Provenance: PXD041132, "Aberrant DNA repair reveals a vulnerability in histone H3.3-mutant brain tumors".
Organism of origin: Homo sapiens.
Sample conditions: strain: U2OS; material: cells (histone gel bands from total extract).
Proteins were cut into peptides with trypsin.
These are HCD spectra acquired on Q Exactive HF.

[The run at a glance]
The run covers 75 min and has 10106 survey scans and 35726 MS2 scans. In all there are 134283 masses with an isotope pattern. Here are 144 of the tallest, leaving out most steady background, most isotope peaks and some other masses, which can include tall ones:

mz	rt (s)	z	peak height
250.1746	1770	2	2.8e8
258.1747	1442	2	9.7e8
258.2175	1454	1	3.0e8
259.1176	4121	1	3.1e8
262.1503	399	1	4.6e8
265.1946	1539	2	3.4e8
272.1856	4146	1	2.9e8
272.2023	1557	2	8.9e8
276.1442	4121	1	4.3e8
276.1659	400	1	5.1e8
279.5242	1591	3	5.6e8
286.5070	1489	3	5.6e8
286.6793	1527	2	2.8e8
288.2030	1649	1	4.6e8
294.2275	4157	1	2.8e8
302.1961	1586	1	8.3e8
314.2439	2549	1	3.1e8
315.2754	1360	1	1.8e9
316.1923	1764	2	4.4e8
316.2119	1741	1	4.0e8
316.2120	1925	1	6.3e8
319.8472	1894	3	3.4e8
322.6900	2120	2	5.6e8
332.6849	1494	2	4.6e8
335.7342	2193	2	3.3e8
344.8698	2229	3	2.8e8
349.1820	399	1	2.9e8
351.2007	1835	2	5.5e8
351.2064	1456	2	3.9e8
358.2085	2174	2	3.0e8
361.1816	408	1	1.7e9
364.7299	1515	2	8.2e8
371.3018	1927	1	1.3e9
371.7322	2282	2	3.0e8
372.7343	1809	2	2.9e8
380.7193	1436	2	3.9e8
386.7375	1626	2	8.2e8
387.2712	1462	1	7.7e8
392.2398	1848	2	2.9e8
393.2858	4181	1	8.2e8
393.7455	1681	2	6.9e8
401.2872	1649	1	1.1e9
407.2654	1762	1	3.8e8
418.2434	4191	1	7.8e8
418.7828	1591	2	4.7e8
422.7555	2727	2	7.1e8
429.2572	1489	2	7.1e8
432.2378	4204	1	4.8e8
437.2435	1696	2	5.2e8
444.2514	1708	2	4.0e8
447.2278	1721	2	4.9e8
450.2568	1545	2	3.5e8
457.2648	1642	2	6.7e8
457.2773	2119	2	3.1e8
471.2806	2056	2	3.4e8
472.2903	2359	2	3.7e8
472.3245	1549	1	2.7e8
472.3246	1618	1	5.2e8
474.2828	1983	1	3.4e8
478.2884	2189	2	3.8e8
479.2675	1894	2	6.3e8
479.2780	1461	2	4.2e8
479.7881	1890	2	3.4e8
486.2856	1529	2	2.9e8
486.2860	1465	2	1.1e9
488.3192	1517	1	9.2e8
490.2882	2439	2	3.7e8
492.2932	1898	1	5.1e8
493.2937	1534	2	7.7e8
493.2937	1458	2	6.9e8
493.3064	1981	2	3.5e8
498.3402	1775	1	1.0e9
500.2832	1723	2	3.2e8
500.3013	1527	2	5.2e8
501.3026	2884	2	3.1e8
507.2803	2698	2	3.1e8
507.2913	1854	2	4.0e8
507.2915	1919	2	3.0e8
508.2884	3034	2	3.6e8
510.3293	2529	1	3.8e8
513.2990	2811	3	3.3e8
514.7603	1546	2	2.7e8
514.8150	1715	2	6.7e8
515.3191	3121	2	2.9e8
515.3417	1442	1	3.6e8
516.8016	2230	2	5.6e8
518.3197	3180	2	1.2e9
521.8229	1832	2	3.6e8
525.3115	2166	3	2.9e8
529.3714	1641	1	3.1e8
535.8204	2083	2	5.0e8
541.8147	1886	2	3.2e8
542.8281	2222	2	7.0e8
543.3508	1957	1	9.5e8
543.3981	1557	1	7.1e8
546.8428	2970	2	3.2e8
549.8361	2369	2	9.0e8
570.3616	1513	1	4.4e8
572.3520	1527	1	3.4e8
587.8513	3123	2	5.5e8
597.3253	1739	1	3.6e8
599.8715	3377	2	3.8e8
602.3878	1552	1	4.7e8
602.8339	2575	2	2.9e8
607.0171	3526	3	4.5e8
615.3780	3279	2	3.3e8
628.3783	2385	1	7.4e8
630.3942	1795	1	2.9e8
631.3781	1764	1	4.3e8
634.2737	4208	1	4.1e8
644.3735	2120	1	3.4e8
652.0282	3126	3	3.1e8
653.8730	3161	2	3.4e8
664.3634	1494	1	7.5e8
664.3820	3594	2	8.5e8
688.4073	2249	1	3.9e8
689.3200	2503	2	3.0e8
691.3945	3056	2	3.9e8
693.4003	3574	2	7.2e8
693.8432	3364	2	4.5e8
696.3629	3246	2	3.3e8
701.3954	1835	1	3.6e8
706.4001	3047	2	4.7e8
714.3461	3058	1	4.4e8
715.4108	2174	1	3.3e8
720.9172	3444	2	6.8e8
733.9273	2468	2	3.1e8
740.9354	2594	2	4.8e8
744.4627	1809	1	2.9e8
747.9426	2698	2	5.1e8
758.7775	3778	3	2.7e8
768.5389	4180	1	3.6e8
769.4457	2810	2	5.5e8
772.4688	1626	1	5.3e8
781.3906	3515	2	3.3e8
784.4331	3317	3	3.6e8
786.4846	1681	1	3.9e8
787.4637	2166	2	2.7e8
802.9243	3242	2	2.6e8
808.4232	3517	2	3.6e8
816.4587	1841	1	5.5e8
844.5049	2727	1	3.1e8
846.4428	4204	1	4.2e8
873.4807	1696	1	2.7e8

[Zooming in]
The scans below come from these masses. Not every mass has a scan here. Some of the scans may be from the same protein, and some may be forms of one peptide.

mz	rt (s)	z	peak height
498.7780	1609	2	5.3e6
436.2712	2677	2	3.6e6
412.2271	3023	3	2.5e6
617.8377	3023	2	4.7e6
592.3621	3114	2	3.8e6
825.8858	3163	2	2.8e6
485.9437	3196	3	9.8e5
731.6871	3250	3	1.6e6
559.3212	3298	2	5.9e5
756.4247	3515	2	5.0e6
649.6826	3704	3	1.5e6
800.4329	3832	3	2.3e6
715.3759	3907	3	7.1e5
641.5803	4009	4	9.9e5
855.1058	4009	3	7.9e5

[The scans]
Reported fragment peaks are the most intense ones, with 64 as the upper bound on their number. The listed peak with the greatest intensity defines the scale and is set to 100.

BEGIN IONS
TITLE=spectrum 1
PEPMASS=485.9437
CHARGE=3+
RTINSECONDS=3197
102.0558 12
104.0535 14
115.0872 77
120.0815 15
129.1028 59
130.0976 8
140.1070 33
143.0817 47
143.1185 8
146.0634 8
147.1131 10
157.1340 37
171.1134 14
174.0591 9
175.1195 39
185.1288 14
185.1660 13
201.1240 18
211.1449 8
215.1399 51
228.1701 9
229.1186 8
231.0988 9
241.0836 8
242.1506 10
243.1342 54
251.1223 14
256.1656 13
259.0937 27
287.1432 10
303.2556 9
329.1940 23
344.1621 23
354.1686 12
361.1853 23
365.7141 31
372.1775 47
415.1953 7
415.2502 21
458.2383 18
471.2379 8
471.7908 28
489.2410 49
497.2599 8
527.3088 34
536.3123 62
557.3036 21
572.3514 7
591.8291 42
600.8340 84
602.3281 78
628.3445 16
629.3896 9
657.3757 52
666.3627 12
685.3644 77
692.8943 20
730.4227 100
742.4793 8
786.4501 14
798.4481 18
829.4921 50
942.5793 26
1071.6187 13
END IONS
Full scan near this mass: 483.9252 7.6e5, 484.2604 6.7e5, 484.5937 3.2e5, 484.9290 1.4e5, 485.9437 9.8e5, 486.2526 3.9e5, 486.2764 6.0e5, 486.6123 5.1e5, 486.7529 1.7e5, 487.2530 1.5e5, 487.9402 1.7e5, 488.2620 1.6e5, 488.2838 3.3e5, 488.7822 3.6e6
Annotation:
m/z 175.1195: y1
m/z 361.1853: y3
m/z 489.2410: y4
m/z 602.3281: y5
m/z 730.4227: y6
m/z 365.7141: y6++
m/z 829.4921: y7
m/z 415.2502: y7++
m/z 942.5793: y8
m/z 471.7908: y8++
m/z 1071.6187: y9
m/z 536.3123: y9++
m/z 600.8340: y10++
m/z 657.3757: y11++
m/z 692.8943: y12++
m/z 143.0817: b2
m/z 256.1656: b3
m/z 527.3088: y9-H2O++
m/z 591.8291: y10-H2O++
m/z 115.0872: a2
m/z 228.1701: a3
m/z 157.1340: internal-AL-CO
m/z 185.1288: internal-AL
m/z 215.1399: internal-LE-CO
m/z 231.0988: internal-EE-CO
m/z 241.0836: internal-EE-H2O
m/z 242.1506: internal-LQ
m/z 243.1342: internal-LE
m/z 259.0937: internal-EE
m/z 354.1686: internal-LEE-H2O
m/z 372.1775: internal-LEE
m/z 102.0558: E immonium
Match: AALEELVKLQGER (99%)

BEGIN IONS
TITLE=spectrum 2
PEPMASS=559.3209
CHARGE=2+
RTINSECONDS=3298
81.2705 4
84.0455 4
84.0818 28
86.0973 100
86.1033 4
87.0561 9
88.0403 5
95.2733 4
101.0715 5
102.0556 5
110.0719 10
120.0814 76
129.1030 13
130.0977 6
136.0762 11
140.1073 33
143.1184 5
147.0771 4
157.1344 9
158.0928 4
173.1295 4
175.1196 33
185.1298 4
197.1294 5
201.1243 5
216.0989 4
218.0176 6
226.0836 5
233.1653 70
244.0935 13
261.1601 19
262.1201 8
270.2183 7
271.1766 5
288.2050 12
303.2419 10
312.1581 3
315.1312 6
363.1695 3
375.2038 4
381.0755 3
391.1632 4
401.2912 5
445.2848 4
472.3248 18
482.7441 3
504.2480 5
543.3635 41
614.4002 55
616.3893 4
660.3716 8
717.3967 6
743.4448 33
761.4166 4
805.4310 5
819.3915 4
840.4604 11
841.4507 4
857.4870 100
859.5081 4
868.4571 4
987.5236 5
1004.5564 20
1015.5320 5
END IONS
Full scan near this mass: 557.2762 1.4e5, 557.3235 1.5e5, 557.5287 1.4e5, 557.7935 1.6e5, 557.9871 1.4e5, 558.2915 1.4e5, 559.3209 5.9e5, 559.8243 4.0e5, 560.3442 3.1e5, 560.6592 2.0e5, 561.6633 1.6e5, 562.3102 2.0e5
Annotation:
m/z 175.1196: y1
m/z 288.2050: y2
m/z 401.2912: y3
m/z 472.3248: y4
m/z 543.3635: y5
m/z 614.4002: y6
m/z 743.4448: y7
m/z 857.4870: y8
m/z 1004.5564: y9
m/z 261.1601: b2
m/z 375.2038: b3
m/z 504.2480: b4
m/z 158.0928: y1-NH3
m/z 271.1766: y2-NH3
m/z 840.4604: y8-NH3
m/z 987.5236: y9-NH3
m/z 233.1653: a2
m/z 157.1344: internal-AI-CO
m/z 185.1298: internal-AI
m/z 216.0989: internal-NE-CO
m/z 226.0836: internal-NE-H2O
m/z 244.0935: internal-NE
m/z 262.1201: internal-FN
m/z 315.1312: internal-NEA
m/z 391.1632: internal-FNE
m/z 84.0455: E-H2O immonium
m/z 86.0973: L/I immonium
m/z 87.0561: N immonium
m/z 102.0556: E immonium
m/z 120.0814: F immonium
Match: LFNEAAAIIR (99%)

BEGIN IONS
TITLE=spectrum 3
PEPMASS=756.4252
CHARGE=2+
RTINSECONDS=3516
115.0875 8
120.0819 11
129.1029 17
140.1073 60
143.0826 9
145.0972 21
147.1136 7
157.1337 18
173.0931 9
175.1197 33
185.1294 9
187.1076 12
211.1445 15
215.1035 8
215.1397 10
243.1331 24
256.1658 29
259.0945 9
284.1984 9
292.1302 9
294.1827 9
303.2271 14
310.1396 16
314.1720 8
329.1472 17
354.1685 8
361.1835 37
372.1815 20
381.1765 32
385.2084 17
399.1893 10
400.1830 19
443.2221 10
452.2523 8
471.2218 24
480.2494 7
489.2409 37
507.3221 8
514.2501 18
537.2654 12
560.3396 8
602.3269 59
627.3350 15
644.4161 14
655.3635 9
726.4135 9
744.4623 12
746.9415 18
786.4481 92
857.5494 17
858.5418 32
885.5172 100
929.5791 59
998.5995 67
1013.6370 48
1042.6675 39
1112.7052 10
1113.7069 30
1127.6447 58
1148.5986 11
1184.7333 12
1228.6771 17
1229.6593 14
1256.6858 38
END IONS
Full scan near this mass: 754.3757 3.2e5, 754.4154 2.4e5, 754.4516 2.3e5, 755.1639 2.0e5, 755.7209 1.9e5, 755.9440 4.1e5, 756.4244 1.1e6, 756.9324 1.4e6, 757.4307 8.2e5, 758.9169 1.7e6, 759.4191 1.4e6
Against scan 1, the neutral mass is about 56.03 Da heavier. Recurring here: that scan's b2, b3, y1, y3, y4 and y5. Shifted by that mass: that scan's y6 to 786.4481, y7 to 885.5172, y8 to 998.5995, y9 to 1127.6447.
Annotation:
m/z 175.1197: y1
m/z 361.1835: y3
m/z 489.2409: y4
m/z 602.3269: y5
m/z 786.4481: y6
m/z 885.5172: y7
m/z 998.5995: y8
m/z 1127.6447: y9
m/z 1256.6858: y10
m/z 143.0826: b2
m/z 256.1658: b3
m/z 385.2084: b4
m/z 514.2501: b5
m/z 627.3350: b6
m/z 115.0875: a2
m/z 157.1337: internal-AL-CO
m/z 185.1294: internal-AL
m/z 215.1397: internal-LE-CO
m/z 243.1331: internal-LE
m/z 259.0945: internal-EE
m/z 284.1984: internal-VK[Propionyl]
m/z 314.1720: internal-ALE
Match: AALEELVK[Propionyl]LQGER (90%)

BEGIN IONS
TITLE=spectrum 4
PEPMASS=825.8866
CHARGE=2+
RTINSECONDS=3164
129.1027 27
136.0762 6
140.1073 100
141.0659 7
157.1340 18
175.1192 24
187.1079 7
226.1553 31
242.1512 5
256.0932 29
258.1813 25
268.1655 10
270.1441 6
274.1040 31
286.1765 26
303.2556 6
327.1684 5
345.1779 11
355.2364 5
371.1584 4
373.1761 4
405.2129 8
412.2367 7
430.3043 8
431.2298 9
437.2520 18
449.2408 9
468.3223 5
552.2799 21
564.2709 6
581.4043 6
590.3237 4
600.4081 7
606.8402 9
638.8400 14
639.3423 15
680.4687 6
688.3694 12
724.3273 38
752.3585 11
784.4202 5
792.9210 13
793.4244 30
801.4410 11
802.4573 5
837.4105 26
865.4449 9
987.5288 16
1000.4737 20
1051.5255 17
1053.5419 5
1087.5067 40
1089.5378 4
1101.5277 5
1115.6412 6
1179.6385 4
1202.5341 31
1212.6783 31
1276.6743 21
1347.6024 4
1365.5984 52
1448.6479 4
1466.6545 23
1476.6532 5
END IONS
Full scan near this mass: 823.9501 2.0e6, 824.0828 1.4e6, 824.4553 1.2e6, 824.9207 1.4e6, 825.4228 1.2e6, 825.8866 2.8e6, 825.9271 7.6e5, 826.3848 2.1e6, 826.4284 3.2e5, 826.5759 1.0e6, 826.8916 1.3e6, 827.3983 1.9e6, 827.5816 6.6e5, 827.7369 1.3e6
Annotation:
m/z 175.1192: y1
m/z 437.2520: y3
m/z 552.2799: y4
m/z 724.3273: y6
m/z 837.4105: y7
m/z 1000.4737: y8
m/z 1087.5067: y9
m/z 1202.5341: y10
m/z 1365.5984: y11
m/z 1466.6545: y12
m/z 286.1765: b2
m/z 449.2408: b3
m/z 564.2709: b4
m/z 1476.6532: b12
m/z 1448.6479: y12-H2O
m/z 268.1655: b2-H2O
m/z 431.2298: b3-H2O
m/z 157.1340: a1
m/z 258.1813: a2
m/z 136.0762: Y immonium
Match: K[Propionyl]TYDSYLGDDYVR (80%) or [Propionyl]-KTYDSYLGDDYVR (10%)
Localization is not certain.

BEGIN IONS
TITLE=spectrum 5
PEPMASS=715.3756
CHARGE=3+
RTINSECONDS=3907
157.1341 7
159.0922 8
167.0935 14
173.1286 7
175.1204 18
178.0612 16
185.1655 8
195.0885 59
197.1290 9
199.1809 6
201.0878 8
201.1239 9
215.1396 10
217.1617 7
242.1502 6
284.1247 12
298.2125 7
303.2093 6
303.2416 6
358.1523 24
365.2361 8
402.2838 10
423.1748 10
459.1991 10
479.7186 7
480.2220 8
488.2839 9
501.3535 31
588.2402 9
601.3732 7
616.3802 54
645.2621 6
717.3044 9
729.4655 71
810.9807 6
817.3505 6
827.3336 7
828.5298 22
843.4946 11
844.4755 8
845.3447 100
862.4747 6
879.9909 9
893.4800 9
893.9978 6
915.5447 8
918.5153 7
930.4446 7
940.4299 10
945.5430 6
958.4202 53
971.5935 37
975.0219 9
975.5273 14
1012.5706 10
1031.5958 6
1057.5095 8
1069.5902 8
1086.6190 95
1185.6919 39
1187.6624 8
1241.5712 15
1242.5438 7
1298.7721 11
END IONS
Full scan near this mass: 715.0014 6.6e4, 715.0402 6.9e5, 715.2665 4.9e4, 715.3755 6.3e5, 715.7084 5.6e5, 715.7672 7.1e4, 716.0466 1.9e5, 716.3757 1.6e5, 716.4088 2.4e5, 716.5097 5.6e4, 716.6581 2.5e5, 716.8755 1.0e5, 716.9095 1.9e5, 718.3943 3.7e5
Annotation:
m/z 303.2093: y2
m/z 402.2838: y3
m/z 501.3535: y4
m/z 616.3802: y5
m/z 729.4655: y6
m/z 365.2361: y6++
m/z 828.5298: y7
m/z 893.9978: y16++
m/z 975.5273: y17++
m/z 195.0885: b2
m/z 358.1523: b3
m/z 459.1991: b4
m/z 588.2402: b5
m/z 645.2621: b6
m/z 845.3447: b8
m/z 423.1748: b8++
m/z 958.4202: b9
m/z 479.7186: b9++
m/z 1057.5095: b10
m/z 1069.5902: y9-H2O
m/z 827.3336: b8-H2O
m/z 940.4299: b9-H2O
m/z 167.0935: a2
m/z 817.3505: a8
m/z 201.0878: internal-AE
m/z 480.2220: b9++ 13C
Match: GHYTEGAELVD[Carbamidomethyl]SVLDVVRK (40%) or other (60%)

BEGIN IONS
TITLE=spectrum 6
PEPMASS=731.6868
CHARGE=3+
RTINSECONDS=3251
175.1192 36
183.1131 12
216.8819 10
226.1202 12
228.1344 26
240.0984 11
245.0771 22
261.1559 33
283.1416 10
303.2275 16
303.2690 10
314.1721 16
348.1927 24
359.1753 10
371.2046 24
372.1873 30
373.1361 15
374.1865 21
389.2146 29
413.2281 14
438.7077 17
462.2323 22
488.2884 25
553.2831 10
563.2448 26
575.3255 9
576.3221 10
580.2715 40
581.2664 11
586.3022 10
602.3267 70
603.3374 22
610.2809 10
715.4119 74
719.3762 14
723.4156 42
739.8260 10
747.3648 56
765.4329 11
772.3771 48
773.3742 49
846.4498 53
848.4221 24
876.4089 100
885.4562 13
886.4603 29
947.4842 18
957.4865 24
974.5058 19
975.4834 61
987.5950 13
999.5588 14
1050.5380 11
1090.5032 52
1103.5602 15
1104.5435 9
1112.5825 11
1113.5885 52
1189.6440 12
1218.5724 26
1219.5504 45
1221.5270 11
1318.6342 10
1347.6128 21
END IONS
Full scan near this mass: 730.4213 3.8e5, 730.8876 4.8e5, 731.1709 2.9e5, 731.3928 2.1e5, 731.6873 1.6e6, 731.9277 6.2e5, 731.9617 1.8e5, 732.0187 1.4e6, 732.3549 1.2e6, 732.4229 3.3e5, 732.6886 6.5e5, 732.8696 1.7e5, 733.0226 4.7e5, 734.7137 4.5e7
Annotation:
m/z 261.1559: y2
m/z 389.2146: y3
m/z 488.2884: y4
m/z 602.3267: y5
m/z 715.4119: y6
m/z 846.4498: y7
m/z 974.5058: y8
m/z 1103.5602: y9
m/z 1218.5724: y10
m/z 563.2448: b5
m/z 747.3648: b6
m/z 374.1865: b6++
m/z 876.4089: b7
m/z 438.7077: b7++
m/z 975.4834: b8
m/z 1090.5032: b9
m/z 1219.5504: b10
m/z 610.2809: b10++
m/z 1347.6128: b11
m/z 739.8260: b12++
m/z 371.2046: y3-H2O
m/z 372.1873: y3-NH3
m/z 957.4865: y8-NH3
m/z 947.4842: a8
m/z 228.1344: internal-LN
m/z 245.0771: internal-DE
m/z 314.1721: internal-K[Propionyl]E
m/z 359.1753: internal-MLN
m/z 373.1361: internal-DEQ
Match: GRMSMK[Propionyl]EVDEQMLNVQNK (90%)

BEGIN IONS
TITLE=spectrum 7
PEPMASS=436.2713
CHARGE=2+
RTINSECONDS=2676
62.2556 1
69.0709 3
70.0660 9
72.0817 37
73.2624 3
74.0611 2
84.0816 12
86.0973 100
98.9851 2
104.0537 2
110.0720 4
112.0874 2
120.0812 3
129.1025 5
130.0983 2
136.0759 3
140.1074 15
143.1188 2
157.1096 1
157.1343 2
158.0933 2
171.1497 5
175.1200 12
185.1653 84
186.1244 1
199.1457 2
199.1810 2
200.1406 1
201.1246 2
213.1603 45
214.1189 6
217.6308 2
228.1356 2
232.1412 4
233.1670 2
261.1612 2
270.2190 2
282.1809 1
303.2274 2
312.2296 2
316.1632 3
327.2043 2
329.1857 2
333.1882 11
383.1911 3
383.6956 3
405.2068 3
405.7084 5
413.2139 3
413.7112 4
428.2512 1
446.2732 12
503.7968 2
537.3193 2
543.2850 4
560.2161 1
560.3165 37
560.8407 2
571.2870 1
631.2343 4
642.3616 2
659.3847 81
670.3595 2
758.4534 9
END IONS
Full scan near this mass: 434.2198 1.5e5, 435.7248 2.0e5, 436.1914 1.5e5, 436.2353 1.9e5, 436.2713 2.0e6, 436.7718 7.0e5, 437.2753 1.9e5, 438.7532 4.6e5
Annotation:
m/z 175.1200: y1
m/z 232.1412: y2
m/z 333.1882: y3
m/z 446.2732: y4
m/z 560.3165: y5
m/z 659.3847: y6
m/z 758.4534: y7
m/z 213.1603: b2
m/z 312.2296: b3
m/z 157.1096: y1-H2O
m/z 158.0933: y1-NH3
m/z 316.1632: y3-NH3
m/z 543.2850: y5-NH3
m/z 642.3616: y6-NH3
m/z 185.1653: a2
m/z 171.1497: internal-VV-CO
m/z 186.1244: internal-VN-CO
m/z 199.1457: internal-VV
m/z 200.1406: internal-NL-CO
m/z 214.1189: internal-VN
m/z 228.1356: internal-NL
m/z 327.2043: internal-VNL
m/z 329.1857: internal-NLT
m/z 428.2512: internal-VNLT
m/z 72.0817: V immonium
m/z 74.0611: T immonium
m/z 86.0973: L/I immonium
m/z 112.0874: R-NH3 immonium
Match: IVVNLTGR (99%)

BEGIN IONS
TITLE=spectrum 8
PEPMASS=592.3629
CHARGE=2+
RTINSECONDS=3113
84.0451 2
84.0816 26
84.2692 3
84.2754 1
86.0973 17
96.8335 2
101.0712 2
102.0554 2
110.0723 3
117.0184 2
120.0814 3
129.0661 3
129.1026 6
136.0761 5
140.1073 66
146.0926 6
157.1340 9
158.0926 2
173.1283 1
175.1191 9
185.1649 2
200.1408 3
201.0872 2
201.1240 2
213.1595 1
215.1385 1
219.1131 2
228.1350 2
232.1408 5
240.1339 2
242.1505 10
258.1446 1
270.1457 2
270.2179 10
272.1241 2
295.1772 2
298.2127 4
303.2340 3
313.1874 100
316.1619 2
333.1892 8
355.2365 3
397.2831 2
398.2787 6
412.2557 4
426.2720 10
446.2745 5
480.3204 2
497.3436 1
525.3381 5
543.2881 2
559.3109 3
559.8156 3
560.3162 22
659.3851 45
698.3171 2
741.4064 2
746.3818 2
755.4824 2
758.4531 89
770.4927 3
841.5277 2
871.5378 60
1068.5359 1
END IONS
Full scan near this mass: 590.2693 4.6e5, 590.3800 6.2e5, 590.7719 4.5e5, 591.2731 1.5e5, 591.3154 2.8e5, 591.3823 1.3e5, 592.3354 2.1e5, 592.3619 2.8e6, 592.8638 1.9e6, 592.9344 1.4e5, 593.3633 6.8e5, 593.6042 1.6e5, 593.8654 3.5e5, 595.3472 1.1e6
Relative to scan 7, the neutral mass is about 312.18 Da heavier. Recurring here: that scan's y1, y2, y3, y4, y5, y6 and y7. Moved by the same mass: scan 7's b2 to 525.3381 (b5 here).
Annotation:
m/z 175.1191: y1
m/z 232.1408: y2
m/z 333.1892: y3
m/z 446.2745: y4
m/z 560.3162: y5
m/z 659.3851: y6
m/z 758.4531: y7
m/z 871.5378: y8
m/z 129.0661: b2
m/z 313.1874: b3
m/z 426.2720: b4
m/z 525.3381: b5
m/z 158.0926: y1-NH3
m/z 316.1619: y3-NH3
m/z 543.2881: y5-NH3
m/z 295.1772: b3-H2O
m/z 101.0712: a2
m/z 398.2787: a4
m/z 497.3436: a5
m/z 185.1649: internal-IV-CO
m/z 200.1408: internal-NL-CO
m/z 213.1595: internal-IV
m/z 215.1385: internal-LT
m/z 228.1350: internal-NL
m/z 242.1505: internal-GK[Propionyl]
m/z 270.2179: internal-K[Propionyl]I-CO
m/z 298.2127: internal-K[Propionyl]I
m/z 355.2365: internal-GK[Propionyl]I
m/z 397.2831: internal-K[Propionyl]IV
m/z 86.0973: L/I immonium
Match: AGK[Propionyl]IVVNLTGR (90%)

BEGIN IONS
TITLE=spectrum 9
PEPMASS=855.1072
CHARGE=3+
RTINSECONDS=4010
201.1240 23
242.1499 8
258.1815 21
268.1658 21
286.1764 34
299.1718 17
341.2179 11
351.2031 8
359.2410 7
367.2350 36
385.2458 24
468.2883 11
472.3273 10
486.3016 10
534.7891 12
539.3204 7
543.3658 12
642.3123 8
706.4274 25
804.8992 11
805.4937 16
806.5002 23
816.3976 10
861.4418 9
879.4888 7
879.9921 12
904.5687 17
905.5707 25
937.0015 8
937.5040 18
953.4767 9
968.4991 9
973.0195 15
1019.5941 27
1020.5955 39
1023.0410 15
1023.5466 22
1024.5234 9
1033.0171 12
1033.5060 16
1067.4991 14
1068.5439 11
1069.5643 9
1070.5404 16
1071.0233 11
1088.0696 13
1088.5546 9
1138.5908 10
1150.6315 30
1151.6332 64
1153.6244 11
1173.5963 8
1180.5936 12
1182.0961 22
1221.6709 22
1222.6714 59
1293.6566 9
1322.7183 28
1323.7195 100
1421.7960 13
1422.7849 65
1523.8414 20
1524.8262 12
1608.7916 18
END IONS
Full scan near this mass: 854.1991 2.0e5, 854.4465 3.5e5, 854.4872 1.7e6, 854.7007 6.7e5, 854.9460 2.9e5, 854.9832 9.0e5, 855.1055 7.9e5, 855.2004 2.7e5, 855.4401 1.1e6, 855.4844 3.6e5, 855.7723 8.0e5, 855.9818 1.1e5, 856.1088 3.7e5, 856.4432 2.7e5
Annotation:
m/z 351.2031: y3
m/z 816.3976: y7
m/z 953.4767: y8
m/z 1067.4991: y9
m/z 1180.5936: y10
m/z 1293.6566: y11
m/z 1608.7916: y13
m/z 804.8992: y13++
m/z 861.4418: y14++
m/z 968.4991: y16++
m/z 1033.0171: y17++
m/z 1182.0961: y20++
m/z 201.1240: b2
m/z 1173.5963: y20-NH3++
m/z 937.5040: b9-H2O
Match: TVGGK[Propionyl]EDVIWELLNHAQEHFGK (90%)

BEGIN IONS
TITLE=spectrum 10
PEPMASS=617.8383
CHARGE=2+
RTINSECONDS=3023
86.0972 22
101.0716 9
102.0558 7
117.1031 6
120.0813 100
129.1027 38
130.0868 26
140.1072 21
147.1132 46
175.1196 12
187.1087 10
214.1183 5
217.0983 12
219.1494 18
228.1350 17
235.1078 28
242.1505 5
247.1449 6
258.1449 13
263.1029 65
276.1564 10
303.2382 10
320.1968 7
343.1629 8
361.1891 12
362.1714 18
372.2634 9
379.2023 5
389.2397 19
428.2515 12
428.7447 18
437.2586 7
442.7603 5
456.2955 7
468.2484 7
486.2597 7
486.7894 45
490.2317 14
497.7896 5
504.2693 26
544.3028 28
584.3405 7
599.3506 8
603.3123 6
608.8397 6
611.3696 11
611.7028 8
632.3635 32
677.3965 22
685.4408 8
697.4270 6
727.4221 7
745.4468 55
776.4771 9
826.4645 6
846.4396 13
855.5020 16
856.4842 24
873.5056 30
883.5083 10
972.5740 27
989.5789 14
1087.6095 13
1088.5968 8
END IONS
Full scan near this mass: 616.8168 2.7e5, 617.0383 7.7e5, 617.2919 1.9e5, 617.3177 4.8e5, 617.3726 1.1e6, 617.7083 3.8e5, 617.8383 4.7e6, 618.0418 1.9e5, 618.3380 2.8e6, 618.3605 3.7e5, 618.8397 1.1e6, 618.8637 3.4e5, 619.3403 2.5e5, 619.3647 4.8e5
Annotation:
m/z 147.1132: y1
m/z 276.1564: y2
m/z 389.2397: y3
m/z 504.2693: y4
m/z 632.3635: y5
m/z 745.4468: y6
m/z 873.5056: y7
m/z 437.2586: y7++
m/z 972.5740: y8
m/z 486.7894: y8++
m/z 1087.6095: y9
m/z 544.3028: y9++
m/z 263.1029: b2
m/z 362.1714: b3
m/z 490.2317: b4
m/z 603.3123: b5
m/z 846.4396: b7
m/z 129.1027: y1-H2O
m/z 130.0868: y1-NH3
m/z 258.1449: y2-H2O
m/z 486.2597: y4-H2O
m/z 855.5020: y7-H2O
m/z 856.4842: y7-NH3
m/z 428.2515: y7-H2O++
m/z 428.7447: y7-NH3++
m/z 235.1078: a2
m/z 608.8397: precursor-H2O++
m/z 228.1350: internal-VQ
m/z 242.1505: internal-QL
m/z 343.1629: internal-DVQ
m/z 86.0972: L/I immonium
m/z 101.0716: Q immonium
m/z 102.0558: E immonium
m/z 120.0813: F immonium
Match: FDVQLKDLEK (99%)

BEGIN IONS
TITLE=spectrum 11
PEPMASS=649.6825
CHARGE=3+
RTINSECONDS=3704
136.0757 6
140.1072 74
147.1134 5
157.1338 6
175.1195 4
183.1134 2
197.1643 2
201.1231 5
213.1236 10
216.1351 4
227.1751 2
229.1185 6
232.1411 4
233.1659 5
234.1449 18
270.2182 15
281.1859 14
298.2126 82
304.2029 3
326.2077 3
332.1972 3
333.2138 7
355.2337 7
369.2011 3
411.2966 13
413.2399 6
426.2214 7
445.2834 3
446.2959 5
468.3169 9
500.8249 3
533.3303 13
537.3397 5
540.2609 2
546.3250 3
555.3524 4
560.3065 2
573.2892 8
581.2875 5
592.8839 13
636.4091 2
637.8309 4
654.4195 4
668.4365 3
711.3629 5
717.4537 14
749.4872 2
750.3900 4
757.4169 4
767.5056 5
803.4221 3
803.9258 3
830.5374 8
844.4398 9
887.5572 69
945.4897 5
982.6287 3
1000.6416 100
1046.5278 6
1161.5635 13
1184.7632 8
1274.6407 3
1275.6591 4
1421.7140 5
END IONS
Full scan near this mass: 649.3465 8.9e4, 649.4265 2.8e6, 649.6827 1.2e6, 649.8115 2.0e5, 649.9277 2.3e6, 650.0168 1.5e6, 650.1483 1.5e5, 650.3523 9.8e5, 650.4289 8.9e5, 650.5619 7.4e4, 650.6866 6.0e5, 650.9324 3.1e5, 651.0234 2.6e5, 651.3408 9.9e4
Annotation:
m/z 175.1195: y1
m/z 232.1411: y2
m/z 369.2011: y3
m/z 426.2214: y4
m/z 573.2892: y5
m/z 757.4169: y6
m/z 844.4398: y7
m/z 945.4897: y8
m/z 1046.5278: y9
m/z 1161.5635: y10
m/z 581.2875: y10++
m/z 1274.6407: y11
m/z 637.8309: y11++
m/z 1421.7140: y12
m/z 711.3629: y12++
m/z 803.4221: y13++
m/z 229.1185: b2
m/z 201.1231: a2
m/z 803.9258: y13++ 13C
Match: IDLK[Propionyl]FIDTTSK[Propionyl]FGHGR (40%) or other (60%)

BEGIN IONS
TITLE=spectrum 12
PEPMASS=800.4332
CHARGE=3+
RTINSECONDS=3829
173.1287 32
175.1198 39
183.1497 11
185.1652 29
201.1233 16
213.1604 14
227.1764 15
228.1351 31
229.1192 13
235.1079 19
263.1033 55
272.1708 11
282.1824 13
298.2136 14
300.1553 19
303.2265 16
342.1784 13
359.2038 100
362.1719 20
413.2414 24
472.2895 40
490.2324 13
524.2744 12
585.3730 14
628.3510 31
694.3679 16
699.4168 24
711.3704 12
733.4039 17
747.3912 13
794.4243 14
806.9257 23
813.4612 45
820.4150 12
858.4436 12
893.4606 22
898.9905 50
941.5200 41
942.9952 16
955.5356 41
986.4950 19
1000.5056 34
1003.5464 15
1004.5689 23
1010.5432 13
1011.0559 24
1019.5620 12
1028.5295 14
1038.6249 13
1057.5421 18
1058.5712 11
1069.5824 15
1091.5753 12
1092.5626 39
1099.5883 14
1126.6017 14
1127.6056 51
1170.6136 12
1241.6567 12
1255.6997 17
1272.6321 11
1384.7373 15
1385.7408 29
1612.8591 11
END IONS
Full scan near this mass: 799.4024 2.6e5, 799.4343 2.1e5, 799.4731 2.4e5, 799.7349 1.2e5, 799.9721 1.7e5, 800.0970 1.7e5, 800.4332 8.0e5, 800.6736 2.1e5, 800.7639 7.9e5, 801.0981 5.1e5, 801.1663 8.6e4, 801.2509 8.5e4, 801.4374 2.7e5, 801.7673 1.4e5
Against scan 10, this peptide measures about 1164.62 Da heavier. Recurring here: scan 10's b2, b3 and b4. Moved by the same mass, divided by the ion's charge: that scan's y7++ to 1019.5620 (y16++ here), y9++ to 1126.6017 (y18++ here).
Annotation:
m/z 175.1198: y1
m/z 359.2038: y3
m/z 472.2895: y4
m/z 585.3730: y5
m/z 699.4168: y6
m/z 813.4612: y7
m/z 941.5200: y8
m/z 1127.6056: y9
m/z 1255.6997: y10
m/z 628.3510: y10++
m/z 1384.7373: y11
m/z 1612.8591: y13
m/z 806.9257: y13++
m/z 898.9905: y14++
m/z 955.5356: y15++
m/z 1019.5620: y16++
m/z 1126.6017: y18++
m/z 263.1033: b2
m/z 362.1719: b3
m/z 490.2324: b4
m/z 1069.5824: b17++
m/z 342.1784: y3-NH3
m/z 228.1351: y4-NH3++
m/z 1011.0559: y16-NH3++
m/z 235.1079: a2
m/z 794.4243: precursor-H2O+++
m/z 201.1233: internal-DL-CO
m/z 227.1764: internal-LL
m/z 229.1192: internal-DL
m/z 298.2136: internal-LK[Propionyl]
m/z 300.1553: internal-K[Propionyl]D
m/z 413.2414: internal-LK[Propionyl]D
Match: FDVQLK[Propionyl]DLEKWQNNLLPSR (90%)

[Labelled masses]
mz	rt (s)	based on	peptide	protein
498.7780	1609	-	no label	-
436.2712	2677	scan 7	IVVNLTGR	RPS15A
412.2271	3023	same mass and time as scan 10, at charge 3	FDVQLKDLEK	RPS15A
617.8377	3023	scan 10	FDVQLKDLEK	RPS15A
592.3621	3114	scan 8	AGK[Propionyl]IVVNLTGR	RPS15A
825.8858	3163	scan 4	K[Propionyl]TYDSYLGDDYVR (site uncertain)	TF of Bos taurus, a contaminant
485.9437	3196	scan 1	AALEELVKLQGER	HARS1
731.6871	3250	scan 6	GRMSMK[Propionyl]EVDEQMLNVQNK	TUBB (or a close relative)
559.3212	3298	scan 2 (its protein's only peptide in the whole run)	LFNEAAAIIR	C19orf12 (rests on one peptide)
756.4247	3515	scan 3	AALEELVK[Propionyl]LQGER	HARS1
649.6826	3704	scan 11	IDLK[Propionyl]FIDTTSK[Propionyl]FGHGR (only a guess)	RPL3, if the peptide is right
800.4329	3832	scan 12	FDVQLK[Propionyl]DLEKWQNNLLPSR	RPS15A
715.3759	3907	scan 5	GHYTEGAELVD[Carbamidomethyl]SVLDVVRK (only a guess)	TUBB (or a close relative), if the peptide is right
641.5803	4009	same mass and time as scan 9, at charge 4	TVGGK[Propionyl]EDVIWELLNHAQEHFGK	TF of Bos taurus, a contaminant
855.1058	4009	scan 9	TVGGK[Propionyl]EDVIWELLNHAQEHFGK	TF of Bos taurus, a contaminant

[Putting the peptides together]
- Scans 4 and 9: 2 peptides of Serotransferrin (TF, Q29443, Bos taurus), a common contaminant. These scans cover residues 278-299 and 670-682 of its 704 residues.
- Scans 7, 8, 10 and 12: 4 peptides of Small ribosomal subunit protein uS8 (RPS15A, P62244). These scans cover residues 58-68 and 79-97 of its 130 residues.